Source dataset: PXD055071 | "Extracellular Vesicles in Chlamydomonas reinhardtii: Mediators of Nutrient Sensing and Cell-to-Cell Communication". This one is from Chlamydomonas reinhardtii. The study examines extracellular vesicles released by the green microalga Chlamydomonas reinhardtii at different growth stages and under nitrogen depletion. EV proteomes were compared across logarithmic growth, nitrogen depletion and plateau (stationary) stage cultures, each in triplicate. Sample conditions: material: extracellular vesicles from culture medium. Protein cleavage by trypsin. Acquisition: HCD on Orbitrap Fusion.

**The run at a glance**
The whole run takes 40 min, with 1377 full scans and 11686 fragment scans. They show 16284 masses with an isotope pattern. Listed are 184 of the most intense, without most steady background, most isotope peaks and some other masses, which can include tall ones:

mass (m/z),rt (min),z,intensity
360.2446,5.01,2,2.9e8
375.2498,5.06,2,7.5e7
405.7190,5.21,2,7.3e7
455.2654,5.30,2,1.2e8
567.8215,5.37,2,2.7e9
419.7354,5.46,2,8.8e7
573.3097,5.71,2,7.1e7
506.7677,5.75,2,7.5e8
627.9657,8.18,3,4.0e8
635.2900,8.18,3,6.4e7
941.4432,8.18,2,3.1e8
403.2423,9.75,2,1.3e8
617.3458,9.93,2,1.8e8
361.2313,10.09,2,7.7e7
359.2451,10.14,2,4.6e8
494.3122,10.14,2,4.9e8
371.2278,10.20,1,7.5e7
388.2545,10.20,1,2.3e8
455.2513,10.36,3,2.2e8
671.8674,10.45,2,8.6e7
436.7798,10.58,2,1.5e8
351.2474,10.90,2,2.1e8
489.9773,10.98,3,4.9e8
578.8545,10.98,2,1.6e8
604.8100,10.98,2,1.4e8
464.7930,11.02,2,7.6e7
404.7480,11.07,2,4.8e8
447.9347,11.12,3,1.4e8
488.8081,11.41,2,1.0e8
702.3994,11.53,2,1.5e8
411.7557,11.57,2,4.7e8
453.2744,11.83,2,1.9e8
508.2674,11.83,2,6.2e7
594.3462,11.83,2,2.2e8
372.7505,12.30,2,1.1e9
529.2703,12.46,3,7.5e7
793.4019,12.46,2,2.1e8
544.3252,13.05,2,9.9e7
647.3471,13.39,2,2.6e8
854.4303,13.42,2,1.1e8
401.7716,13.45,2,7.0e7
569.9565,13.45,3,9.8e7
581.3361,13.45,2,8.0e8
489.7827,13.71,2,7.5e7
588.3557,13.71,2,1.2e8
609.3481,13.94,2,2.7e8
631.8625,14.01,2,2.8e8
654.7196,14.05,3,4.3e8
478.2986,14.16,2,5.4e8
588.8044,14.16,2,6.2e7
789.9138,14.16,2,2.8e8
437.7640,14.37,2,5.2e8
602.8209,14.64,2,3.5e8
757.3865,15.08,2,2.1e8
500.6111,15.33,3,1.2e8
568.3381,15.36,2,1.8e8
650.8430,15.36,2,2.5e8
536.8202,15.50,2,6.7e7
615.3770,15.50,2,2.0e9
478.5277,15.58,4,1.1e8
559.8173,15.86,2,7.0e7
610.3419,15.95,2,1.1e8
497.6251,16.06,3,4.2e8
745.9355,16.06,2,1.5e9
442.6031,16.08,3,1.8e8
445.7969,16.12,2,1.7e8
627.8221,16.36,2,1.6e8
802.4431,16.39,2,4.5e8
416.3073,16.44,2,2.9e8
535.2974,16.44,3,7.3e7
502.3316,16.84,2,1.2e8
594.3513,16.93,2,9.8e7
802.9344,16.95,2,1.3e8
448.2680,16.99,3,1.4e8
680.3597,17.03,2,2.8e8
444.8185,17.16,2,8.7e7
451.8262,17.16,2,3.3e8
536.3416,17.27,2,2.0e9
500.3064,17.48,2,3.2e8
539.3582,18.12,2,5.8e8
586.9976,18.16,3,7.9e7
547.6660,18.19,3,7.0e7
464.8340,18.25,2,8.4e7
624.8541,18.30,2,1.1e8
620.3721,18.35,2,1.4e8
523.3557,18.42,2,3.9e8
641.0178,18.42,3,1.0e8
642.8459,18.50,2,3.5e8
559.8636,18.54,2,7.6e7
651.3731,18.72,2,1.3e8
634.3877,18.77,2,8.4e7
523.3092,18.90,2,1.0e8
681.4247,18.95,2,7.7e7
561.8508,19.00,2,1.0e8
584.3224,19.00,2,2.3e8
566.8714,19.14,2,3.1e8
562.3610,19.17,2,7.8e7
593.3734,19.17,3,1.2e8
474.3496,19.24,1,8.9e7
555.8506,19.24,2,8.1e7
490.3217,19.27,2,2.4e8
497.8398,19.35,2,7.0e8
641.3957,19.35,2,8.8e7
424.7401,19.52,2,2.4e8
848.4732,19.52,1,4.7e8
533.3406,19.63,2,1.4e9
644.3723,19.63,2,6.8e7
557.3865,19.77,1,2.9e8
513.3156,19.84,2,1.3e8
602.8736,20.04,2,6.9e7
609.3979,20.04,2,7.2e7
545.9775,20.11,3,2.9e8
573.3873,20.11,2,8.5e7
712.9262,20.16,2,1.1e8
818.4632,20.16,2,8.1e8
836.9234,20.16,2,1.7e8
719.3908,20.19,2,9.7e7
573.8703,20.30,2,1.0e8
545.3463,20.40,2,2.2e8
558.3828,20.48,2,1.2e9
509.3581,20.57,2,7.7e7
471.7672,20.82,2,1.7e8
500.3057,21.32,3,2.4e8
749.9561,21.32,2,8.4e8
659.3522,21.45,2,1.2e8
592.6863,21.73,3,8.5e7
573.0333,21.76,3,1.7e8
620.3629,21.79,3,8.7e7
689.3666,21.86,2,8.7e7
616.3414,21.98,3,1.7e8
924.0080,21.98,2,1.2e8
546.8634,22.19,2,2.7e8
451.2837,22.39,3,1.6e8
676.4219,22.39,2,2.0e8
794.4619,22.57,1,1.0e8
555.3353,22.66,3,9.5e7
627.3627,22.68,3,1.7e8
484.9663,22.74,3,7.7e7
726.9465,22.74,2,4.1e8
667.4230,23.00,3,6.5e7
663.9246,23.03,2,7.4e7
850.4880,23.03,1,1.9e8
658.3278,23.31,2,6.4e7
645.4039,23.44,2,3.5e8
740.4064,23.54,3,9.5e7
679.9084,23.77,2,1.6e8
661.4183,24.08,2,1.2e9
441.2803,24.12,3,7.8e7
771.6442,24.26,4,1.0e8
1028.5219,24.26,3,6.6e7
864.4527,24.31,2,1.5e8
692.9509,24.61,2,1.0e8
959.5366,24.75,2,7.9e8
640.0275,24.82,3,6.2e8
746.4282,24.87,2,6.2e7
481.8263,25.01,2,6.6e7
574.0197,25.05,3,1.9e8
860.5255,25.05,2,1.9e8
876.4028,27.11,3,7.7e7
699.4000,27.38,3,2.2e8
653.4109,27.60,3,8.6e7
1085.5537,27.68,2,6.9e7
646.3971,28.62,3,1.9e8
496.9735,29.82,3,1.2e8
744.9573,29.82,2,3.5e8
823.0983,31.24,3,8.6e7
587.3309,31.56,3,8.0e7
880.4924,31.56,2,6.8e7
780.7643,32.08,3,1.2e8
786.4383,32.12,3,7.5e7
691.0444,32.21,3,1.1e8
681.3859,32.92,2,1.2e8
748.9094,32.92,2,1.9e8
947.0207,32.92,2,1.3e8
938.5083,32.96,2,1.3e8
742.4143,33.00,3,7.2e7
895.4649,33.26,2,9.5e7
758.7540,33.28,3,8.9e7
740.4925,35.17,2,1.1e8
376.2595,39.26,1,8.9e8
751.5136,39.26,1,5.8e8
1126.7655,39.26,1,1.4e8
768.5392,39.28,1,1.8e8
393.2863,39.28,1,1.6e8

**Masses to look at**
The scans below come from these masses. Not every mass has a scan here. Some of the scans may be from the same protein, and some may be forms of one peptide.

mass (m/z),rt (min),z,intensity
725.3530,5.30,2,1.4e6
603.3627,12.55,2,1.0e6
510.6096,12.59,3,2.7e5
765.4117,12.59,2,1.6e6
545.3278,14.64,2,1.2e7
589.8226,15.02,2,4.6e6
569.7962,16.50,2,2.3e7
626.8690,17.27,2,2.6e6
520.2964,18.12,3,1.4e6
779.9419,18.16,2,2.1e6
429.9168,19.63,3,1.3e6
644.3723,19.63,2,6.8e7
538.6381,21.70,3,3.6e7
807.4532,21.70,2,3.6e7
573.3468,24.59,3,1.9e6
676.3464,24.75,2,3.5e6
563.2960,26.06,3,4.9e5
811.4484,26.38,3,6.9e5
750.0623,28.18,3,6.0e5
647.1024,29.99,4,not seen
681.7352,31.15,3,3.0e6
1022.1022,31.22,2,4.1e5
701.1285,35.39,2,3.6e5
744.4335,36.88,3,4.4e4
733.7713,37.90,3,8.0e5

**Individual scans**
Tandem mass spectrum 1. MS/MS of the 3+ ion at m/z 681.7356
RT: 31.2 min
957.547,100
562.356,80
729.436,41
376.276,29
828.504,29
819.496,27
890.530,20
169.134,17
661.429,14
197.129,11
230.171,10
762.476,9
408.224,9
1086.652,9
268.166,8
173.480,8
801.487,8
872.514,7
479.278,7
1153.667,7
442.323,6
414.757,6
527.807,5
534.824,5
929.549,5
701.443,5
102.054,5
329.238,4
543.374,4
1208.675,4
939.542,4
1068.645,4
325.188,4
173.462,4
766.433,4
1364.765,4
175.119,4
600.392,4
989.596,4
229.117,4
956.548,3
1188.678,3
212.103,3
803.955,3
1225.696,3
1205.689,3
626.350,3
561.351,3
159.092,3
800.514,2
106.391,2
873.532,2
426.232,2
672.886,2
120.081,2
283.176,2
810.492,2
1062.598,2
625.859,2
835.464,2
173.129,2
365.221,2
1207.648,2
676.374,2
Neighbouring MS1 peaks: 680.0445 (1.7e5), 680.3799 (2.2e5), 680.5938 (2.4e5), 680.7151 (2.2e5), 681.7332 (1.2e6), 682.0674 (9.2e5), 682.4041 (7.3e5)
What each peak is: 376.276 = y1+, 562.356 = y2+, 661.429 = y3+, 762.476 = y4+, 819.496 = y5+, 890.530 = y6+, 989.596 = y7+, 1086.652 = y8+, 329.238 = b1+, 442.323 = b2+, 543.374 = b3+, 600.392 = b4+, 729.436 = b5+, 828.504 = b6+, 957.547 = b7+, 1153.667 = b9+, 801.487 = y5-H2O+, 872.514 = y6-H2O+, 1068.645 = y8-H2O+, 534.824 = y8-H2O++, 810.492 = b6-H2O+, 939.542 = b7-H2O+, 1364.765 = b12-H2O+, 701.443 = a5+, 800.514 = a6+, 929.549 = a7+, 169.134 = internal PV-CO, 197.129 = internal PV, 229.117 = internal EV, 268.166 = internal PVA, 325.188 = internal PVAG, 426.232 = internal PVAGT, 102.054 = immonium E, 159.092 = immonium W, 230.171 = cleaved tag
Match: [TMT6plex]-VLTGEVEPVAGTVWK[TMT6plex]
ID confidence: firm, 99%
Lower-ranked matches: none in contention

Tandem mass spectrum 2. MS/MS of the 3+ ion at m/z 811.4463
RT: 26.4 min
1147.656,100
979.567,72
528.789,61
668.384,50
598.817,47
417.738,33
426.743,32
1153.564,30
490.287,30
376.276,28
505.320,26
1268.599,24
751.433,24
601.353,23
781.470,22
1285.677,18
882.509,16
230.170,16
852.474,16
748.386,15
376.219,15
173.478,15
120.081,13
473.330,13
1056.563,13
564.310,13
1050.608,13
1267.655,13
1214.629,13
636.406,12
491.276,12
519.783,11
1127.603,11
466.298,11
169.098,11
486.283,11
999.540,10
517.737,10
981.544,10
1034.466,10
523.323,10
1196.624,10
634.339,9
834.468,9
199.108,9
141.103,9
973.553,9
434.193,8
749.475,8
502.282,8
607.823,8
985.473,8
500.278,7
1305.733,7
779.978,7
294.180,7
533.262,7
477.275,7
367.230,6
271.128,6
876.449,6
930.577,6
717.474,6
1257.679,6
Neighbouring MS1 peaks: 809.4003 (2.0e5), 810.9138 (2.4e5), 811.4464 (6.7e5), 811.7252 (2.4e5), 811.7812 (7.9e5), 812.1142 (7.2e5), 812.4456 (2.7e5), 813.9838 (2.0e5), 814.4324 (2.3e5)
What each peak is: 376.276 = y1+, 505.320 = y2+, 668.384 = y3+, 781.470 = y4+, 882.509 = y5+, 979.567 = y6+, 490.287 = y6++, 1050.608 = y7+, 1147.656 = y8+, 1305.733 = y10+, 367.230 = b1+, 466.298 = b2+, 523.323 = b3+, 636.406 = b4+, 751.433 = b5+, 376.219 = b5++, 852.474 = b6+, 426.743 = b6++, 999.540 = b7+, 500.278 = b7++, 1056.563 = b8+, 528.789 = b8++, 1127.603 = b9+, 564.310 = b9++, 1214.629 = b10+, 607.823 = b10++, 1285.677 = b11+, 834.468 = b6-H2O+, 417.738 = b6-H2O++, 981.544 = b7-H2O+, 491.276 = b7-H2O++, 519.783 = b8-H2O++, 1196.624 = b10-H2O+, 598.817 = b10-H2O++, 1267.655 = b11-H2O+, 634.339 = b11-H2O++, 1257.679 = a11+, 141.103 = internal AP-CO, 169.098 = internal AP, 199.108 = internal PT, 120.081 = immonium F, 230.170 = cleaved tag
Match: [TMT6plex]-HVGIDTFGASAPAPTLYEK[TMT6plex]
ID confidence: firm, 99%
Lower-ranked matches: none in contention

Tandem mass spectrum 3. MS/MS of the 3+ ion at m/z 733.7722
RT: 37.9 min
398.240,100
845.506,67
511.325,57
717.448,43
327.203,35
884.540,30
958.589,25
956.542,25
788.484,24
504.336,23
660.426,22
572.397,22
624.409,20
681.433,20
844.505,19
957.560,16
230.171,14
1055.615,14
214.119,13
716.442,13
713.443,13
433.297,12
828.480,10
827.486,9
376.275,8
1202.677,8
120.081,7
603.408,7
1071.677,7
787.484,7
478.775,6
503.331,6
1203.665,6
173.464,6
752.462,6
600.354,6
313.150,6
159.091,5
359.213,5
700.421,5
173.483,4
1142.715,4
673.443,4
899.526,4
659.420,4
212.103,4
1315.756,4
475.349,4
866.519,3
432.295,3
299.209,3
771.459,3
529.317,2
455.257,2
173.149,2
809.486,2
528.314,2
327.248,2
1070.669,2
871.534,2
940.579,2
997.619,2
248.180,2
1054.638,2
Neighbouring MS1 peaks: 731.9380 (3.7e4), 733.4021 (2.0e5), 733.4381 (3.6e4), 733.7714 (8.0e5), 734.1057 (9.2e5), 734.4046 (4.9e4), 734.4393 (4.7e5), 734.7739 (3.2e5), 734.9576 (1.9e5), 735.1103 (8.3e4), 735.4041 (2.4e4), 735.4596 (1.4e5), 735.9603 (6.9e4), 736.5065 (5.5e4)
What each peak is: 376.275 = y1+, 475.349 = y2+, 572.397 = y3+, 673.443 = y4+, 787.484 = y5+, 884.540 = y6+, 997.619 = y7+, 359.213 = b1+, 529.317 = b3+, 600.354 = b4+, 713.443 = b5+, 899.526 = b6+, 956.542 = b7+, 1055.615 = b8+, 1202.677 = b9+, 1315.756 = b10+, 866.519 = y6-H2O+, 827.486 = y13-NH3++, 313.150 = internal PNT, 120.081 = immonium F, 159.091 = immonium W, 230.171 = cleaved tag
Match: [TMT6plex]-EGIALWGVFLPNTPVK[TMT6plex]
ID confidence: firm, 99%
Lower-ranked matches: none in contention

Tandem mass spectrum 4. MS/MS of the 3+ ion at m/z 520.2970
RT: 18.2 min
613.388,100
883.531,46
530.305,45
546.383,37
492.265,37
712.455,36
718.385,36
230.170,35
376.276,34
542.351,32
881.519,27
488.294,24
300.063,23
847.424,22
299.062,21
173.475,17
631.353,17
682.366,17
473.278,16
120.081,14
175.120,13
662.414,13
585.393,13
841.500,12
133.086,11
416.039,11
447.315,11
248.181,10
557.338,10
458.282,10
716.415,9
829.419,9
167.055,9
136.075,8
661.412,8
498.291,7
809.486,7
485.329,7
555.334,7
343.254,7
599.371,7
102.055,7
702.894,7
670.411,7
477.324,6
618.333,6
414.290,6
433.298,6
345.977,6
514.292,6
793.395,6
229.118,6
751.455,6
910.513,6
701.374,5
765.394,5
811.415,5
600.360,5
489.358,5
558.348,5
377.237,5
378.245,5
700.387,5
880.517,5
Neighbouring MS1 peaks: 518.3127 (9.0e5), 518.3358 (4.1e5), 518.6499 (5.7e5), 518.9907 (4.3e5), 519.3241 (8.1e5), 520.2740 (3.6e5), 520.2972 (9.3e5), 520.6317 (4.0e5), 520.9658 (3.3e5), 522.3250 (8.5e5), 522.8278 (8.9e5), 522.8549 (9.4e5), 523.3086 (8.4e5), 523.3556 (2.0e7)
What each peak is: 175.120 = y1+, 473.278 = y5+, 530.305 = y6+, 631.353 = y7+, 718.385 = y8+, 847.424 = y9+, 343.254 = b1+, 414.290 = b2+, 485.329 = b3+, 542.351 = b4+, 613.388 = b5+, 712.455 = b6+, 841.500 = b7+, 829.419 = y9-H2O+, 910.513 = b8-H2O+, 585.393 = a5+, 514.292 = prec-H2O+++, 102.055 = immonium E, 230.170 = cleaved tag
Match: [TMT6plex]-LAAGAVESTGGALGR
ID confidence: firm, 99%
Lower-ranked matches: none in contention

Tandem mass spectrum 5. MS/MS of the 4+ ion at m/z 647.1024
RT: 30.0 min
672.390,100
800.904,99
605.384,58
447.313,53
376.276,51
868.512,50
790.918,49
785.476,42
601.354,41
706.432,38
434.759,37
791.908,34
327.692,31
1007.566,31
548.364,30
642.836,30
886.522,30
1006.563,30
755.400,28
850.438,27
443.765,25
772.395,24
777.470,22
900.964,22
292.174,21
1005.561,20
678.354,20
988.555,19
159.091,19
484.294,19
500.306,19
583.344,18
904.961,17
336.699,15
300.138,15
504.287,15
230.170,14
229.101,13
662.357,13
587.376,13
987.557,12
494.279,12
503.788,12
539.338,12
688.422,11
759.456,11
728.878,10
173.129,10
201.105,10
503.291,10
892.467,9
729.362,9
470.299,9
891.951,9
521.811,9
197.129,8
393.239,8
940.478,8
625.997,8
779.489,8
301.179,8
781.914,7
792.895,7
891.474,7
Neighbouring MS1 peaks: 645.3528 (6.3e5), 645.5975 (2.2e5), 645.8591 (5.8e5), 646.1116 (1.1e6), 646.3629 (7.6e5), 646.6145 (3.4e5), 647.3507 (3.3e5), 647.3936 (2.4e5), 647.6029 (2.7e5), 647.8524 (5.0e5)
What each peak is: no assignments
Match: unknown

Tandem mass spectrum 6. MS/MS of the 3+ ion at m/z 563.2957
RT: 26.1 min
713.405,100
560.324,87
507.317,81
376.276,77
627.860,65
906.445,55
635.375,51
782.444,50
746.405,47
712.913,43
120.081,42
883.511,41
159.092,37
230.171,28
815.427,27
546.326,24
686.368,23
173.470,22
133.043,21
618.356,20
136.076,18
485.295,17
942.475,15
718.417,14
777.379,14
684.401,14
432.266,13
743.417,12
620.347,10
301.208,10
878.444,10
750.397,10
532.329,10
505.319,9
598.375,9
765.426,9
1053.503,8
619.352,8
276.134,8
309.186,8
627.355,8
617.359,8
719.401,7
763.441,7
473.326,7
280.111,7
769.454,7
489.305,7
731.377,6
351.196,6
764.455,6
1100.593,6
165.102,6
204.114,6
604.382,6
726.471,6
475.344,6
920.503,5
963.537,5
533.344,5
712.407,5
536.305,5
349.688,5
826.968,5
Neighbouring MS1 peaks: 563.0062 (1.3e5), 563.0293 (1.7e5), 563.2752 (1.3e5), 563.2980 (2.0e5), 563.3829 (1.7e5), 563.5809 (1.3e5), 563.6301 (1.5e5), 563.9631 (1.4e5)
What each peak is: 376.276 = y1+, 507.317 = y2+, 635.375 = y3+, 782.444 = y4+, 942.475 = y5+, 432.266 = b2+, 560.324 = b3+, 746.405 = b4+, 1053.503 = b6+, 489.305 = y2-H2O+, 532.329 = a3+, 276.134 = internal FQ, 120.081 = immonium F, 133.043 = immonium C(cam), 159.092 = immonium W, 230.171 = cleaved tag
Match: [TMT6plex]-TTQWC[Carbamidomethyl]FQMK[TMT6plex]
ID confidence: firm, 99%
Lower-ranked matches: none in contention

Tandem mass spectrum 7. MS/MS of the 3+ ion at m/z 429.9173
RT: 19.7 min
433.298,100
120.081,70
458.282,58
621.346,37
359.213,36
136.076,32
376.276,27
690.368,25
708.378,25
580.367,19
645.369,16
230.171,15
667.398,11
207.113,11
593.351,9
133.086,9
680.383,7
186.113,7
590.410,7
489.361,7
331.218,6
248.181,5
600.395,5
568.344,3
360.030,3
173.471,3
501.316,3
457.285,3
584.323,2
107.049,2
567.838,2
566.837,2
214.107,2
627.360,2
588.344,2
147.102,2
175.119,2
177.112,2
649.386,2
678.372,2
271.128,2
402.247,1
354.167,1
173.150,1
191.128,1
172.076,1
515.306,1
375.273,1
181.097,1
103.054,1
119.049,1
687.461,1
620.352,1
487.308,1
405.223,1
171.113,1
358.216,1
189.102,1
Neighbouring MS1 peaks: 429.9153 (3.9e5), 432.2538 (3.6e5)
What each peak is: 376.276 = y1+, 433.298 = y2+, 580.367 = y3+, 667.398 = y4+, 359.213 = b1+, 458.282 = b2+, 621.346 = b3+, 708.378 = b4+, 649.386 = y4-H2O+, 690.368 = b4-H2O+, 331.218 = a1+, 593.351 = a3+, 680.383 = a4+, 120.081 = immonium F, 136.076 = immonium Y, 230.171 = cleaved tag
Match: [TMT6plex]-EVYSFGK[TMT6plex]
ID confidence: firm, 99%
Lower-ranked matches: none in contention

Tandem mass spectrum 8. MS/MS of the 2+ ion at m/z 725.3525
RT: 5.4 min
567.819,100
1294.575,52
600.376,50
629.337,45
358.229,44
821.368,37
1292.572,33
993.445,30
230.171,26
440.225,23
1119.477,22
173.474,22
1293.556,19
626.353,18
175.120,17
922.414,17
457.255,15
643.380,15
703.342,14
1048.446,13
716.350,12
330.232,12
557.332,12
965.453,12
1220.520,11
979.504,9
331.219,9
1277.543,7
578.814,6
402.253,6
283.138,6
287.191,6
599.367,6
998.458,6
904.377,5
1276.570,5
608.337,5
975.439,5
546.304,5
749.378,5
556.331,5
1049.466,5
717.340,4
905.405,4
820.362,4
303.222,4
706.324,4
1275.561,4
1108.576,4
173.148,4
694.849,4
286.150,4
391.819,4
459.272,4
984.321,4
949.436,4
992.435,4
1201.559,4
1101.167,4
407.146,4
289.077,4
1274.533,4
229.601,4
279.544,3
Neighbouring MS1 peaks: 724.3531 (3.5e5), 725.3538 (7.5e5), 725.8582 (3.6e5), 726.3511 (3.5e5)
What each peak is: 175.120 = y1+, 457.255 = y4+, 629.337 = y6+, 904.377 = y8+, 1048.446 = y10+, 1119.477 = y11+, 331.219 = b1+, 402.253 = b2+, 459.272 = b3+, 546.304 = b4+, 821.368 = b6+, 922.414 = b7+, 993.445 = b8+, 1275.561 = b11+, 286.150 = y2-NH3+, 440.225 = y4-NH3+, 975.439 = b8-H2O+, 303.222 = a1+, 965.453 = a8+, 716.350 = prec-H2O++, 283.138 = internal PGQ, 230.171 = cleaved tag, 1276.570 = b11+ isotope
Match: [TMT6plex]-TAGSC[Carbamidomethyl]DTAPGQR
ID confidence: firm, 99%
Lower-ranked matches: none in contention

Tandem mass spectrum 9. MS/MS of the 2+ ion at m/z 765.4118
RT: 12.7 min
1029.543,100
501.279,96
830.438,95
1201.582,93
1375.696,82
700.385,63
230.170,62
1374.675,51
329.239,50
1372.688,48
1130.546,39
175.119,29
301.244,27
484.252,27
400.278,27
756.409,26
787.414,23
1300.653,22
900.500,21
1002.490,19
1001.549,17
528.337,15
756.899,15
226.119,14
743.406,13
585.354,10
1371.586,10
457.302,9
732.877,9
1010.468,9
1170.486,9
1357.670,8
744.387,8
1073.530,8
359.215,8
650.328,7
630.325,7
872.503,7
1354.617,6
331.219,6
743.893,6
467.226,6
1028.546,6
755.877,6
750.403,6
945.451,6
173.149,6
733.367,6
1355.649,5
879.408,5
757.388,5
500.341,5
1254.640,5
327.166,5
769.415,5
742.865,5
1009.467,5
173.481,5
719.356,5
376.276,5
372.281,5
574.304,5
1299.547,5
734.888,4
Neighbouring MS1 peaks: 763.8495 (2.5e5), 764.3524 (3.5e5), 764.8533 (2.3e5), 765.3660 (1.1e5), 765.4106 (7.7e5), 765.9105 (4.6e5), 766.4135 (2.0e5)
What each peak is: 175.119 = y1+, 501.279 = y4+, 630.325 = y5+, 743.406 = y6+, 830.438 = y7+, 1002.490 = y9+, 1073.530 = y10+, 1130.546 = y11+, 1201.582 = y12+, 329.239 = b1+, 400.278 = b2+, 457.302 = b3+, 528.337 = b4+, 585.354 = b5+, 700.385 = b6+, 787.414 = b7+, 900.500 = b8+, 1029.543 = b9+, 1254.640 = b11+, 484.252 = y4-NH3+, 769.415 = b7-H2O+, 301.244 = a1+, 372.281 = a2+, 500.341 = a4+, 872.503 = a8+, 1001.549 = a9+, 756.409 = prec-H2O++, 756.899 = prec-NH3++, 226.119 = internal PQ, 327.166 = internal PQT, 230.170 = cleaved tag
Match: [TMT6plex]-VAGAGDSLEPQTR
ID confidence: firm, 99%
Lower-ranked matches: none in contention

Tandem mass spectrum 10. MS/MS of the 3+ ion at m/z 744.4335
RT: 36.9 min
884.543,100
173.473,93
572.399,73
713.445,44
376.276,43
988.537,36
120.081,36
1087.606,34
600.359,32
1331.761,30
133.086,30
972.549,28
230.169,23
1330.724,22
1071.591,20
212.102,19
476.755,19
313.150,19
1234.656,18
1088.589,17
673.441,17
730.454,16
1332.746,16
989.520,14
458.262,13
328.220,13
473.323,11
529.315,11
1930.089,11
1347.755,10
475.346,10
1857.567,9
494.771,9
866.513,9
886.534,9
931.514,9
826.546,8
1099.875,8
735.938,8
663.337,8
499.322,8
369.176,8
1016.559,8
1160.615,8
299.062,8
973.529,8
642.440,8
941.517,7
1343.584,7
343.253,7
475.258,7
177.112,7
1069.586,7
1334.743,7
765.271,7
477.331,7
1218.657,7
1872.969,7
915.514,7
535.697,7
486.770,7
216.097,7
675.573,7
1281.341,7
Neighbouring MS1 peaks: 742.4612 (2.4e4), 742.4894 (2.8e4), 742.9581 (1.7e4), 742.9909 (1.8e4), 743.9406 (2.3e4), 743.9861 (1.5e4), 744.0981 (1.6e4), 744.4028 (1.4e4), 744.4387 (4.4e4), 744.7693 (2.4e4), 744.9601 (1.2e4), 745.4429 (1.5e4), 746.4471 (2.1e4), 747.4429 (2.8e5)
Relative to scan 3, the neutral mass is about 31.98 Da heavier. Recurring here: that scan's b3+, b4+, b5+, y1+, y2+, y3+, y4+ and y6+. Moved by the same mass: that scan's b6+ to 931.514, b7+ to 988.537, b8+ to 1087.606, b9+ to 1234.656, b10+ to 1347.755.
What each peak is: 376.276 = y1+, 475.346 = y2+, 572.399 = y3+, 673.441 = y4+, 884.543 = y6+, 499.322 = y7++, 529.315 = b3+, 600.359 = b4+, 713.445 = b5+, 931.514 = b6+, 988.537 = b7+, 1087.606 = b8+, 1234.656 = b9+, 1347.755 = b10+, 328.220 = y4-H2O++, 1069.586 = b8-H2O+, 212.102 = internal PN, 216.097 = internal NT, 313.150 = internal PNT, 120.081 = immonium F, 230.169 = cleaved tag
Match: [TMT6plex]-EGIALW[Dioxidation]GVFLPNTPVK[TMT6plex]
ID confidence: good, 90%
Lower-ranked matches: none in contention

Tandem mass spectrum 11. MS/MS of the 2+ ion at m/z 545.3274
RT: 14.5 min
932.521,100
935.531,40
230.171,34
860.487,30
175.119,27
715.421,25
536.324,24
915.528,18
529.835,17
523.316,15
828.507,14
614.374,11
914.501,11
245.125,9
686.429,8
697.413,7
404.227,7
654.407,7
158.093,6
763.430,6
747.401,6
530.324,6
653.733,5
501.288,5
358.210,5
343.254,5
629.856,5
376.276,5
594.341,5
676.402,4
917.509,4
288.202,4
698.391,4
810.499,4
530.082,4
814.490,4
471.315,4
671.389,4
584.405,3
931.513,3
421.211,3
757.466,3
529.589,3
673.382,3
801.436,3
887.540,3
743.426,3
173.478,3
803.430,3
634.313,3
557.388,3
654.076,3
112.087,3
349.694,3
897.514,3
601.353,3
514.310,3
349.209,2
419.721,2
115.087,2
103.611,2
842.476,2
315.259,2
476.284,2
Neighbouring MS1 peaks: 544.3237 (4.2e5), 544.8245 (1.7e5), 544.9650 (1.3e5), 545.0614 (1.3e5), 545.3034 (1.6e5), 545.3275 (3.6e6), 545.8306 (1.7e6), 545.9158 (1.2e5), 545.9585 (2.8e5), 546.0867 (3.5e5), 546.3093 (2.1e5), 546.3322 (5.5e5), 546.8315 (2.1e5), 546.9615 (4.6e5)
What each peak is: 175.119 = y1+, 404.227 = y4+, 634.313 = y6+, 747.401 = y7+, 343.254 = b1+, 557.388 = b3+, 686.429 = b4+, 757.466 = b5+, 814.490 = b6+, 915.528 = b7+, 158.093 = y1-NH3+, 315.259 = a1+, 887.540 = a7+, 536.324 = prec-H2O++, 112.087 = immonium R-NH3, 230.171 = cleaved tag
Match: [TMT6plex]-LLTEAGTR
ID confidence: firm, 99%
Lower-ranked matches: none in contention

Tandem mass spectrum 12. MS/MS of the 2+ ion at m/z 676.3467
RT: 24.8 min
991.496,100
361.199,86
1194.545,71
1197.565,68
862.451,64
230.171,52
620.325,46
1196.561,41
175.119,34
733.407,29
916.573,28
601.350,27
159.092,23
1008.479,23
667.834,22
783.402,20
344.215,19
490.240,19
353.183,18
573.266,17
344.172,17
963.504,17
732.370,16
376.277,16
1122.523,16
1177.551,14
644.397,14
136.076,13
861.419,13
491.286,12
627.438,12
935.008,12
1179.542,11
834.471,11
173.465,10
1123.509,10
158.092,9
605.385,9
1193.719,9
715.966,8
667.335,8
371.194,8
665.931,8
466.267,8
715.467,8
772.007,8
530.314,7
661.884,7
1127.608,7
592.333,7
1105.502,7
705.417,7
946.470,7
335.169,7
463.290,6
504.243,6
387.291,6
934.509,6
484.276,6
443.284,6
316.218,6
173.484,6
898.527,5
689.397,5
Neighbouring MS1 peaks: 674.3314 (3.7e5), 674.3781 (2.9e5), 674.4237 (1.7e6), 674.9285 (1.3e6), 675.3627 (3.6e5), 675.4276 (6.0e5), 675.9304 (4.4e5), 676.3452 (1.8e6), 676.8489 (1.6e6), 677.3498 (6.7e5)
What each peak is: 175.119 = y1+, 361.199 = y2+, 490.240 = y3+, 732.370 = y5+, 861.419 = y6+, 1008.479 = y7+, 344.215 = b1+, 491.286 = b2+, 620.325 = b3+, 733.407 = b4+, 862.451 = b5+, 991.496 = b6+, 158.092 = y1-NH3+, 344.172 = y2-NH3+, 316.218 = a1+, 463.290 = a2+, 592.333 = a3+, 705.417 = a4+, 963.504 = a6+, 667.335 = prec-H2O++, 667.834 = prec-NH3++, 159.092 = immonium W, 230.171 = cleaved tag
Match: [TMT6plex]-NFEIEEWR
ID confidence: firm, 99%
Lower-ranked matches: none in contention

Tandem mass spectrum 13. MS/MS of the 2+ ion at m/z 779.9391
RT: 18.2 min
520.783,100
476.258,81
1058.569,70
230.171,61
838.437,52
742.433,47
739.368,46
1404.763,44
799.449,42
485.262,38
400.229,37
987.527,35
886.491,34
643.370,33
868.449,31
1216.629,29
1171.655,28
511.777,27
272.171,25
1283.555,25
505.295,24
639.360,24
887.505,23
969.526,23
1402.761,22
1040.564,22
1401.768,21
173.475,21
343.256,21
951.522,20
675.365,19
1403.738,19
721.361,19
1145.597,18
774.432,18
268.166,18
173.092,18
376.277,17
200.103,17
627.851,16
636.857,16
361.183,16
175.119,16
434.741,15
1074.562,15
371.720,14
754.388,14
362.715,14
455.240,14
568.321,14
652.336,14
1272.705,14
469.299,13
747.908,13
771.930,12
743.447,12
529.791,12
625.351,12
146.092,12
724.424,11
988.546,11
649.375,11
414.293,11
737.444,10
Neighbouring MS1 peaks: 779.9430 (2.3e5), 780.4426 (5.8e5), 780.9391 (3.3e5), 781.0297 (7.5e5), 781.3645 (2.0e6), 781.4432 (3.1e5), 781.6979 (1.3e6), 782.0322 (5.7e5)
Same neutral mass as scan 4, in a different charge state and at about the same time. Shared peaks include that scan's b1+, b2+ and y1+.
What each peak is: 175.119 = y1+, 1074.562 = y12+, 1145.597 = y13+, 1216.629 = y14+, 343.256 = b1+, 414.293 = b2+, 230.171 = cleaved tag
Match: [TMT6plex]-LAAGAVESTGGALGR
ID confidence: fair, 70%
Lower-ranked matches: [TMT6plex]-LAAGAEVSTGGALGR, speculative, 15%
The peaks leave doubt about the order of one residue pair.

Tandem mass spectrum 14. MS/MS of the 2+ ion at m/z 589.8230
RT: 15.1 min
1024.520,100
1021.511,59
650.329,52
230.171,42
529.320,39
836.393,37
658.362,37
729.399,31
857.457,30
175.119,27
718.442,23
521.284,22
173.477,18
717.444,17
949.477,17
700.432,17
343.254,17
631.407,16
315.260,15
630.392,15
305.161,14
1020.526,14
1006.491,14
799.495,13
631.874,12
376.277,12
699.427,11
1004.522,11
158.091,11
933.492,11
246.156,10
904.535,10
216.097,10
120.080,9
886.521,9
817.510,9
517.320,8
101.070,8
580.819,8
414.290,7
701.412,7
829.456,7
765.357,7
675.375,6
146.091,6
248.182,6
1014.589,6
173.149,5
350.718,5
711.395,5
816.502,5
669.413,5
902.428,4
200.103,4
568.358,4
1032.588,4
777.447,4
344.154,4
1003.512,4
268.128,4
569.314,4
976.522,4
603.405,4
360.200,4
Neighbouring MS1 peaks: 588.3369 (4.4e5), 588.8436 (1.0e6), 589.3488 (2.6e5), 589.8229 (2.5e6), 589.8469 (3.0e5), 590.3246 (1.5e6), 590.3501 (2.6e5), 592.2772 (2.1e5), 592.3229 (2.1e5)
What each peak is: 175.119 = y1+, 521.284 = y4+, 650.329 = y5+, 765.357 = y6+, 836.393 = y7+, 343.254 = b1+, 414.290 = b2+, 529.320 = b3+, 658.362 = b4+, 729.399 = b5+, 857.457 = b6+, 1004.522 = b7+, 158.091 = y1-NH3+, 305.161 = y2-NH3+, 711.395 = b5-H2O+, 315.260 = a1+, 580.819 = prec-H2O++, 101.070 = immonium Q, 120.080 = immonium F, 230.171 = cleaved tag
Match: [TMT6plex]-IADEAQFR
ID confidence: firm, 99%
Lower-ranked matches: none in contention

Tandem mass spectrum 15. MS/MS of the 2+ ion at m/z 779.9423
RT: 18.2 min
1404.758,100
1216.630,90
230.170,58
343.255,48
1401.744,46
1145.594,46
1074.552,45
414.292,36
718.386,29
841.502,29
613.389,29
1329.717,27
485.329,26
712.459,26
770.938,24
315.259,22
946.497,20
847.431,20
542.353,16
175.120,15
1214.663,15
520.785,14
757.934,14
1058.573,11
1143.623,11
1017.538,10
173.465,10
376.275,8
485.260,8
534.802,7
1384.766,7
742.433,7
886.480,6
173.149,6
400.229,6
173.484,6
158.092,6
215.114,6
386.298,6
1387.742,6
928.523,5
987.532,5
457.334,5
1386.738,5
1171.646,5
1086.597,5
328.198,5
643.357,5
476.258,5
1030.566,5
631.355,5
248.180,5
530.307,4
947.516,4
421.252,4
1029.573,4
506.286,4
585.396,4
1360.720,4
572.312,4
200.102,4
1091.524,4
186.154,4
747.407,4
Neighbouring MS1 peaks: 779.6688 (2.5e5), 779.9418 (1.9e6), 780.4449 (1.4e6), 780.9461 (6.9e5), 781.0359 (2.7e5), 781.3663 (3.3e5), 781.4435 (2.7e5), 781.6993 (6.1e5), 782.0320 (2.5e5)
Same neutral mass as scan 4, at another charge and at about the same time. Shared peaks include that scan's b5+, b6+, b7+, y1+, y6+, y7+, y8+ and y9+.
What each peak is: 175.120 = y1+, 530.307 = y6+, 631.355 = y7+, 718.386 = y8+, 847.431 = y9+, 946.497 = y10+, 1017.538 = y11+, 1074.552 = y12+, 1145.594 = y13+, 1216.630 = y14+, 343.255 = b1+, 414.292 = b2+, 485.329 = b3+, 542.353 = b4+, 613.389 = b5+, 712.459 = b6+, 841.502 = b7+, 928.523 = b8+, 1029.573 = b9+, 1086.597 = b10+, 1143.623 = b11+, 1214.663 = b12+, 1384.766 = b14+, 158.092 = y1-NH3+, 215.114 = y2-NH3+, 328.198 = y3-NH3+, 315.259 = a1+, 386.298 = a2+, 457.334 = a3+, 585.396 = a5+, 770.938 = prec-H2O++, 200.102 = internal AAG, 230.170 = cleaved tag
Match: [TMT6plex]-LAAGAVESTGGALGR
ID confidence: firm, 99%
Lower-ranked matches: none in contention

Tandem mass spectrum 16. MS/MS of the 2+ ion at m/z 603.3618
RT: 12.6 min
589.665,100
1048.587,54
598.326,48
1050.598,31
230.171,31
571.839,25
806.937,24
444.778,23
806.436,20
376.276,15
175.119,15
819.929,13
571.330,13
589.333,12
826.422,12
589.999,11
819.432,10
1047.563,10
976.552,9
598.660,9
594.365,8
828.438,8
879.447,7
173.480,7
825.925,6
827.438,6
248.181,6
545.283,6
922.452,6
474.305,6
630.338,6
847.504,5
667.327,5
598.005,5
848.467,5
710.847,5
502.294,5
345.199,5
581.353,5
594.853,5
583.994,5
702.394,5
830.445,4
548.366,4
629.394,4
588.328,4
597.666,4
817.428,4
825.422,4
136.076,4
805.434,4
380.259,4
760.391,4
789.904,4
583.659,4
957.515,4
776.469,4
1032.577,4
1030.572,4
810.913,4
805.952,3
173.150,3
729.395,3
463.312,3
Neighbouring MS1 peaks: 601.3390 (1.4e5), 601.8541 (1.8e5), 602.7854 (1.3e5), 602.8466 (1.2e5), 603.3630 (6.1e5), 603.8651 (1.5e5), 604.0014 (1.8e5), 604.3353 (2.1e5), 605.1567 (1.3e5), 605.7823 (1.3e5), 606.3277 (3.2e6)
What each peak is: 376.276 = y1+, 463.312 = y2+, 776.469 = y5+, 847.504 = y6+, 630.338 = b4+, 830.445 = b6+, 594.365 = prec-H2O++, 594.853 = prec-NH3++, 230.171 = cleaved tag
Match: [TMT6plex]-EAAELSK[TMT6plex]
ID confidence: tentative, 55%
Lower-ranked matches: [TMT6plex]-DIGDLSK[TMT6plex], speculative, 30%
The fragments do not clearly separate these candidates.

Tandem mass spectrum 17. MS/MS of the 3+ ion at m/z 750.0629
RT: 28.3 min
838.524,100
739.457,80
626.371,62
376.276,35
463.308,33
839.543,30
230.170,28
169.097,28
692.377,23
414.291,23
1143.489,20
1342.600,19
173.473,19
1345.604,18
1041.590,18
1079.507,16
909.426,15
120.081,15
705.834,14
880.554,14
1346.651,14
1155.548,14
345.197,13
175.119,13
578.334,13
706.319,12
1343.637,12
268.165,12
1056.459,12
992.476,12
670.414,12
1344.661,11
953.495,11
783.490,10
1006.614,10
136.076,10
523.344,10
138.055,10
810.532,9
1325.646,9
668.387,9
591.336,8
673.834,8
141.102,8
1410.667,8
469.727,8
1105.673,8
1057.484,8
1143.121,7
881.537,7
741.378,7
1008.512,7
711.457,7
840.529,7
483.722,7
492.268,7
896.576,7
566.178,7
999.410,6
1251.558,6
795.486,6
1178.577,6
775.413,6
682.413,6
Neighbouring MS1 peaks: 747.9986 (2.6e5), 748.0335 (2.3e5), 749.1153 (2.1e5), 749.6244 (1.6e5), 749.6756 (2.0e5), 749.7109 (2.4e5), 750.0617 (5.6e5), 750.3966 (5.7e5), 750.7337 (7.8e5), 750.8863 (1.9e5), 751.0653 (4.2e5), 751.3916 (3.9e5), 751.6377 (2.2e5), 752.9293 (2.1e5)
What each peak is: 376.276 = y1+, 463.308 = y2+, 578.334 = y3+, 692.377 = y4+, 1056.459 = y7+, 1143.489 = y8+, 1410.667 = y11+, 705.834 = y11++, 414.291 = b2+, 626.371 = b4+, 739.457 = b5+, 838.524 = b6+, 1006.614 = b8+, 1105.673 = b9+, 775.413 = y5-CH4SO+, 1346.651 = y11-CH4SO+, 673.834 = y11-CH4SO++, 909.426 = y15-NH3++, 711.457 = a5+, 810.532 = a6+, 141.102 = internal PA-CO, 169.097 = internal PA, 268.165 = internal VPA, 230.170 = cleaved tag
Match: [TMT6plex]-ALPDIVPAVSGC[Carbamidomethyl]M[Oxidation]NDSK[TMT6plex]
ID confidence: firm, 99%
Lower-ranked matches: none in contention

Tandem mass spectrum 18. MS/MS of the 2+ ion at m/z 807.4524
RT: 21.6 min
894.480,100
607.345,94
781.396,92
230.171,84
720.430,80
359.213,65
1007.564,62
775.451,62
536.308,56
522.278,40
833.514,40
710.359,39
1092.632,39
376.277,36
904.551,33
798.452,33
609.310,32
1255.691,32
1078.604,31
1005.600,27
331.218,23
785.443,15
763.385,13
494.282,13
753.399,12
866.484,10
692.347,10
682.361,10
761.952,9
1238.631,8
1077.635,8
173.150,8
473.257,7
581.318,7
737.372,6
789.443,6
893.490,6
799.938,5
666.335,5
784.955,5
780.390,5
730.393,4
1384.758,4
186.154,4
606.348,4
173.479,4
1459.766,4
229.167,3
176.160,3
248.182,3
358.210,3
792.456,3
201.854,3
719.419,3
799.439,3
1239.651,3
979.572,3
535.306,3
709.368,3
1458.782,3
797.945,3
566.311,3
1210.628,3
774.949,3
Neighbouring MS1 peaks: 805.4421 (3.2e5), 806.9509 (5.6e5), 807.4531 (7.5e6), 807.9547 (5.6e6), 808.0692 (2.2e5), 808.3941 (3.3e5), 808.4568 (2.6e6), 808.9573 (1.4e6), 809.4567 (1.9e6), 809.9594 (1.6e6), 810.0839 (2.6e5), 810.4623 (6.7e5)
What each peak is: 376.277 = y1+, 536.308 = y2+, 607.345 = y3+, 720.430 = y4+, 833.514 = y5+, 904.551 = y6+, 1005.600 = y7+, 1092.632 = y8+, 1255.691 = y9+, 359.213 = b1+, 522.278 = b2+, 609.310 = b3+, 710.359 = b4+, 781.396 = b5+, 894.480 = b6+, 1007.564 = b7+, 1078.604 = b8+, 1238.631 = b9+, 692.347 = b4-H2O+, 763.385 = b5-H2O+, 331.218 = a1+, 494.282 = a2+, 581.318 = a3+, 682.361 = a4+, 753.399 = a5+, 866.484 = a6+, 979.572 = a7+, 798.452 = prec-H2O++, 230.171 = cleaved tag
Match: [TMT6plex]-EYSTAIIAC[Carbamidomethyl]K[TMT6plex]
ID confidence: firm, 99%
Lower-ranked matches: none in contention

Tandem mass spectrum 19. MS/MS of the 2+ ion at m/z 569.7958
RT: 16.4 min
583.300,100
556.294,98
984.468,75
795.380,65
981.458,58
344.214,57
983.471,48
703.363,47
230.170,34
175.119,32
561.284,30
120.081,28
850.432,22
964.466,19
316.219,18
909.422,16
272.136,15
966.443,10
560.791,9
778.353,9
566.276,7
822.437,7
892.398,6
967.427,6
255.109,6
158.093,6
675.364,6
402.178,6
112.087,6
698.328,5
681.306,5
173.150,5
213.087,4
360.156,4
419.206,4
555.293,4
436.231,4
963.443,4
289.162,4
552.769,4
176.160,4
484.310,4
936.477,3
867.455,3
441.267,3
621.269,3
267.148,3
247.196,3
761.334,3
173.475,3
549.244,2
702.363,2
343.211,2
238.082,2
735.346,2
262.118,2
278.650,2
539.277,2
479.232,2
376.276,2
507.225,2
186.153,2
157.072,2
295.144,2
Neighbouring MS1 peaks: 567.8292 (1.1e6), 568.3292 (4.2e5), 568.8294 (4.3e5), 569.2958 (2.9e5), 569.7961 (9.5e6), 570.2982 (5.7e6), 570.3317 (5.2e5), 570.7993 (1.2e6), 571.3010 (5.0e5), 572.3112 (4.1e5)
What each peak is: 175.119 = y1+, 289.162 = y2+, 436.231 = y3+, 583.300 = y4+, 698.328 = y5+, 795.380 = y6+, 344.214 = b1+, 441.267 = b2+, 556.294 = b3+, 703.363 = b4+, 850.432 = b5+, 964.466 = b6+, 158.093 = y1-NH3+, 272.136 = y2-NH3+, 419.206 = y3-NH3+, 566.276 = y4-NH3+, 681.306 = y5-NH3+, 778.353 = y6-NH3+, 316.219 = a1+, 675.364 = a4+, 822.437 = a5+, 936.477 = a6+, 560.791 = prec-H2O++, 561.284 = prec-NH3++, 213.087 = internal PD, 262.118 = internal FN, 267.148 = internal FF-CO, 295.144 = internal FF, 360.156 = internal PDF, 507.225 = internal PDFF, 621.269 = internal PDFFN, 112.087 = immonium R-NH3, 120.081 = immonium F, 230.170 = cleaved tag
Match: [TMT6plex]-NPDFFNR
ID confidence: firm, 99%
Lower-ranked matches: none in contention

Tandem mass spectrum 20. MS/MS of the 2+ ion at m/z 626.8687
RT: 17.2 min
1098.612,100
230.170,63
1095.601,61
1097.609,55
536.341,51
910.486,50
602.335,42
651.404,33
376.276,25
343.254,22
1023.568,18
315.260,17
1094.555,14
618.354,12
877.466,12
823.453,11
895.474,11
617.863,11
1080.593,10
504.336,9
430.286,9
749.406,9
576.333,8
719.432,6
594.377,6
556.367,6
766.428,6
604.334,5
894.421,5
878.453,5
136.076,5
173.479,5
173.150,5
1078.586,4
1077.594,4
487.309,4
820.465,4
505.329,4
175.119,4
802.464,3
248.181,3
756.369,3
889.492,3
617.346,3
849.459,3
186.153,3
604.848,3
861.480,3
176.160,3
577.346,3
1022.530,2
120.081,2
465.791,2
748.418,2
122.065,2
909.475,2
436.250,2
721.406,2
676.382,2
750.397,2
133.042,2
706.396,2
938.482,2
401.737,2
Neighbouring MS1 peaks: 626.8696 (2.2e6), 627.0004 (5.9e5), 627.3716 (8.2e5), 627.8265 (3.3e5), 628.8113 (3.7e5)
What each peak is: 376.276 = y1+, 504.336 = y2+, 651.404 = y3+, 766.428 = y4+, 823.453 = y5+, 910.486 = y6+, 343.254 = b1+, 430.286 = b2+, 487.309 = b3+, 602.335 = b4+, 749.406 = b5+, 877.466 = b6+, 748.418 = y4-H2O+, 315.260 = a1+, 721.406 = a5+, 617.863 = prec-H2O++, 618.354 = prec-NH3++, 120.081 = immonium F, 230.170 = cleaved tag
Match: [TMT6plex]-ISGDFQK[TMT6plex]
ID confidence: firm, 99%
Lower-ranked matches: none in contention

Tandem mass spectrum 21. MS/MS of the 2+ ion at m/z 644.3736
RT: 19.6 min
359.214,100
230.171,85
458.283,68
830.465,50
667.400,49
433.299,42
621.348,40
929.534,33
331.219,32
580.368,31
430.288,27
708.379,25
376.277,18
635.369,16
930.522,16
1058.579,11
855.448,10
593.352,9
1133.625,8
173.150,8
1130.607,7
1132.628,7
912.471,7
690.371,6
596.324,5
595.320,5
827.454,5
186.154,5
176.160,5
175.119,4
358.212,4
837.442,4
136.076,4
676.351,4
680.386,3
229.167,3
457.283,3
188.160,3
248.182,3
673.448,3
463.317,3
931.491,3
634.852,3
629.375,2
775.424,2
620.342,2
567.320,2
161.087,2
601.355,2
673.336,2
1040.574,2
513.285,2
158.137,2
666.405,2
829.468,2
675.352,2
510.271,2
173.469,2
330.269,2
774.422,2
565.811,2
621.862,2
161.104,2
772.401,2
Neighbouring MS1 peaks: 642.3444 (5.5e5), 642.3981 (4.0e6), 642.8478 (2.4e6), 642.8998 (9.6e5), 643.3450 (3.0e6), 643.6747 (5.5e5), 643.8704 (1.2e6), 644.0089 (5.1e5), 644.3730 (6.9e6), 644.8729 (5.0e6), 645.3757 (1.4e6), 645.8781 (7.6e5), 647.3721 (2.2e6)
Same neutral mass as scan 7, at another charge and at about the same time. Recurring here: scan 7's b1+, b2+, b3+, b4+, y1+, y2+, y3+ and y4+.
What each peak is: 376.277 = y1+, 433.299 = y2+, 580.368 = y3+, 667.400 = y4+, 830.465 = y5+, 929.534 = y6+, 359.214 = b1+, 458.283 = b2+, 621.348 = b3+, 708.379 = b4+, 855.448 = b5+, 912.471 = b6+, 690.371 = b4-H2O+, 837.442 = b5-H2O+, 331.219 = a1+, 430.288 = a2+, 593.352 = a3+, 680.386 = a4+, 827.454 = a5+, 635.369 = prec-H2O++, 136.076 = immonium Y, 230.171 = cleaved tag
Match: [TMT6plex]-EVYSFGK[TMT6plex]
ID confidence: firm, 99%
Lower-ranked matches: none in contention

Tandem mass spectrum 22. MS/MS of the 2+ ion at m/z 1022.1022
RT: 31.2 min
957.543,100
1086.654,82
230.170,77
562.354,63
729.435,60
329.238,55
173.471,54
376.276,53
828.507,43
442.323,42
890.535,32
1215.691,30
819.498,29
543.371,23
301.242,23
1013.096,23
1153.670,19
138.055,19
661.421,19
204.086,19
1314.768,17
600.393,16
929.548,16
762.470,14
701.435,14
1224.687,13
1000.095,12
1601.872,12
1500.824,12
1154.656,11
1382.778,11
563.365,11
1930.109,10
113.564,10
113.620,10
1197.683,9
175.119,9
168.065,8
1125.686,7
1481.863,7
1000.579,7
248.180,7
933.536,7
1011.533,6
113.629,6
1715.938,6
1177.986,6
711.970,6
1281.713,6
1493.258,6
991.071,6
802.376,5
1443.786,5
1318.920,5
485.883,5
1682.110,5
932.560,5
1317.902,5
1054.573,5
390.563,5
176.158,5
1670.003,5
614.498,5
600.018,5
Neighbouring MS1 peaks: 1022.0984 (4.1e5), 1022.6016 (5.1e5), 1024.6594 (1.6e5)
The same neutral mass as scan 1, at another charge and at about the same time. Recurring here: scan 1's b9+, y1+, y2+, y3+, y4+, y5+, y6+ and y8+.
What each peak is: 376.276 = y1+, 562.354 = y2+, 661.421 = y3+, 762.470 = y4+, 819.498 = y5+, 890.535 = y6+, 1086.654 = y8+, 1215.691 = y9+, 1314.768 = y10+, 1443.786 = y11+, 1500.824 = y12+, 1601.872 = y13+, 329.238 = b1+, 442.323 = b2+, 543.371 = b3+, 600.393 = b4+, 729.435 = b5+, 828.507 = b6+, 957.543 = b7+, 1153.670 = b9+, 1224.687 = b10+, 1281.713 = b11+, 1382.778 = b12+, 1481.863 = b13+, 1197.683 = y9-H2O+, 301.242 = a1+, 701.435 = a5+, 929.548 = a7+, 1013.096 = prec-H2O++, 230.170 = cleaved tag
Match: [TMT6plex]-VLTGEVEPVAGTVWK[TMT6plex]
ID confidence: firm, 99%
Lower-ranked matches: none in contention

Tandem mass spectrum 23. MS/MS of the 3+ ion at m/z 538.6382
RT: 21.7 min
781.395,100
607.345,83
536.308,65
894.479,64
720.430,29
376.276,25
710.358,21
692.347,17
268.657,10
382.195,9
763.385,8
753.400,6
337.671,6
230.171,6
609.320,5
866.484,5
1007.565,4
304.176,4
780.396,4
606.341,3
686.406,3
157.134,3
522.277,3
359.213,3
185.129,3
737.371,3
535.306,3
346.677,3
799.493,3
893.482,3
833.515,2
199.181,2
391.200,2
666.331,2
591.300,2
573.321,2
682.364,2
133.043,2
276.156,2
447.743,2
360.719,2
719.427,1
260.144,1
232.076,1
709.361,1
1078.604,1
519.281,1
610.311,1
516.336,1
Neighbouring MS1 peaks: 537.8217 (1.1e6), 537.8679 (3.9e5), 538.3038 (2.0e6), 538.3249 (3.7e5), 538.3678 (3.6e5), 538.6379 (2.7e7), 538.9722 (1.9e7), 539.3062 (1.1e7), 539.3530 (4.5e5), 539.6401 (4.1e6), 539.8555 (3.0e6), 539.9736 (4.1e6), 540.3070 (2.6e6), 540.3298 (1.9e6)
The same neutral mass as scan 18, in a different charge state and at about the same time. The peaks in common include that scan's b6+, b7+, b8+, y1+, y2+, y3+, y4+ and y5+.
What each peak is: 376.276 = y1+, 536.308 = y2+, 268.657 = y2++, 607.345 = y3+, 304.176 = y3++, 720.430 = y4+, 360.719 = y4++, 833.515 = y5+, 359.213 = b1+, 522.277 = b2+, 710.358 = b4+, 781.395 = b5+, 894.479 = b6+, 1007.565 = b7+, 1078.604 = b8+, 519.281 = y2-NH3+, 260.144 = y2-NH3++, 591.300 = b3-H2O+, 692.347 = b4-H2O+, 763.385 = b5-H2O+, 682.364 = a4+, 753.400 = a5+, 866.484 = a6+, 157.134 = internal AI-CO, 185.129 = internal AI, 232.076 = internal AC[Carbamidomethyl], 133.043 = immonium C(cam), 230.171 = cleaved tag
Match: [TMT6plex]-EYSTAIIAC[Carbamidomethyl]K[TMT6plex]
ID confidence: firm, 99%
Lower-ranked matches: none in contention

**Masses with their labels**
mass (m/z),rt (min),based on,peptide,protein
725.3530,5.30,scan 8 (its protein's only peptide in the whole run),[TMT6plex]-TAGSC[Carbamidomethyl]DTAPGQR,EGF-like domain-containing protein (A0A2K3CW78) (rests on one peptide)
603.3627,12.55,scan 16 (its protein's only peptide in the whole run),[TMT6plex]-EAAELSK[TMT6plex] (uncertain),"EGF-like domain-containing protein (A0A2K3DZ76), if the peptide is right (rests on one peptide)"
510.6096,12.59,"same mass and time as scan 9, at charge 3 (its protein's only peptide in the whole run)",[TMT6plex]-VAGAGDSLEPQTR,TOG domain-containing protein (A0A2K3CZ10) (rests on one peptide)
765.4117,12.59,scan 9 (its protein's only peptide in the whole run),[TMT6plex]-VAGAGDSLEPQTR,TOG domain-containing protein (A0A2K3CZ10) (rests on one peptide)
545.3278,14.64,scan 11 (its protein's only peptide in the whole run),[TMT6plex]-LLTEAGTR,ACT2 (rests on one peptide)
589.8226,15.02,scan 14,[TMT6plex]-IADEAQFR,Uncharacterized protein (A0A2K3E4Q3)
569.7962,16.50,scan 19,[TMT6plex]-NPDFFNR,transketolase (A8IAN1)
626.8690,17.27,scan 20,[TMT6plex]-ISGDFQK[TMT6plex],transketolase (A8IAN1)
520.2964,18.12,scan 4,[TMT6plex]-LAAGAVESTGGALGR,Uncharacterized protein (A0A2K3E4Q3)
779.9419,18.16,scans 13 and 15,[TMT6plex]-LAAGAVESTGGALGR,Uncharacterized protein (A0A2K3E4Q3)
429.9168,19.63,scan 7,[TMT6plex]-EVYSFGK[TMT6plex],Apple domain-containing protein (A0A2K3E3Q2)
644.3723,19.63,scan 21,[TMT6plex]-EVYSFGK[TMT6plex],Apple domain-containing protein (A0A2K3E3Q2)
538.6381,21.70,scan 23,[TMT6plex]-EYSTAIIAC[Carbamidomethyl]K[TMT6plex],Apple domain-containing protein (A0A2K3E3Q2)
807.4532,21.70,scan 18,[TMT6plex]-EYSTAIIAC[Carbamidomethyl]K[TMT6plex],Apple domain-containing protein (A0A2K3E3Q2)
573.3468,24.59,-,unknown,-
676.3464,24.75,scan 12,[TMT6plex]-NFEIEEWR,Elongation factor 3 (A8ISZ1)
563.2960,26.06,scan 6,[TMT6plex]-TTQWC[Carbamidomethyl]FQMK[TMT6plex],Apple domain-containing protein (A0A2K3E3Q2)
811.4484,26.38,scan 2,[TMT6plex]-HVGIDTFGASAPAPTLYEK[TMT6plex],transketolase (A8IAN1)
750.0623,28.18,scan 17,[TMT6plex]-ALPDIVPAVSGC[Carbamidomethyl]M[Oxidation]NDSK[TMT6plex],Elongation factor 3 (A8ISZ1)
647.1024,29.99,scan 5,unknown,-
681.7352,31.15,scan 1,[TMT6plex]-VLTGEVEPVAGTVWK[TMT6plex],Elongation factor 3 (A8ISZ1)
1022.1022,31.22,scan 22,[TMT6plex]-VLTGEVEPVAGTVWK[TMT6plex],Elongation factor 3 (A8ISZ1)
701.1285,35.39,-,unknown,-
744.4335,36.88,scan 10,[TMT6plex]-EGIALW[Dioxidation]GVFLPNTPVK[TMT6plex],Apple domain-containing protein (A0A2K3E3Q2)
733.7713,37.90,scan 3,[TMT6plex]-EGIALWGVFLPNTPVK[TMT6plex],Apple domain-containing protein (A0A2K3E3Q2)

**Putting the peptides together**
- Scans 1, 12, 17 and 22: 3 peptides of Elongation factor 3 (CHLRE_04g222700v5, A8ISZ1). These scans cover residues 179-195, 390-397 and 734-748 of its 1053 residues.
- Scans 2, 19 and 20: 3 peptides of transketolase (CHLRE_02g080200v5, A8IAN1). These scans cover residues 102-108, 443-449 and 682-700 of its 718 residues.
- Scans 3, 6, 7, 10, 18, 21 and 23: 4 peptides of Apple domain-containing protein (CHLRE_02g145950v5, A0A2K3E3Q2). These scans cover residues 328-343 and 374-399 of its 401 residues.
- Scans 4, 14 and 15: 2 peptides of Uncharacterized protein (CHLRE_01g000900v5, A0A2K3E4Q3). These scans cover residues 158-165 and 370-384 of its 488 residues. Scan 13 may belong here too.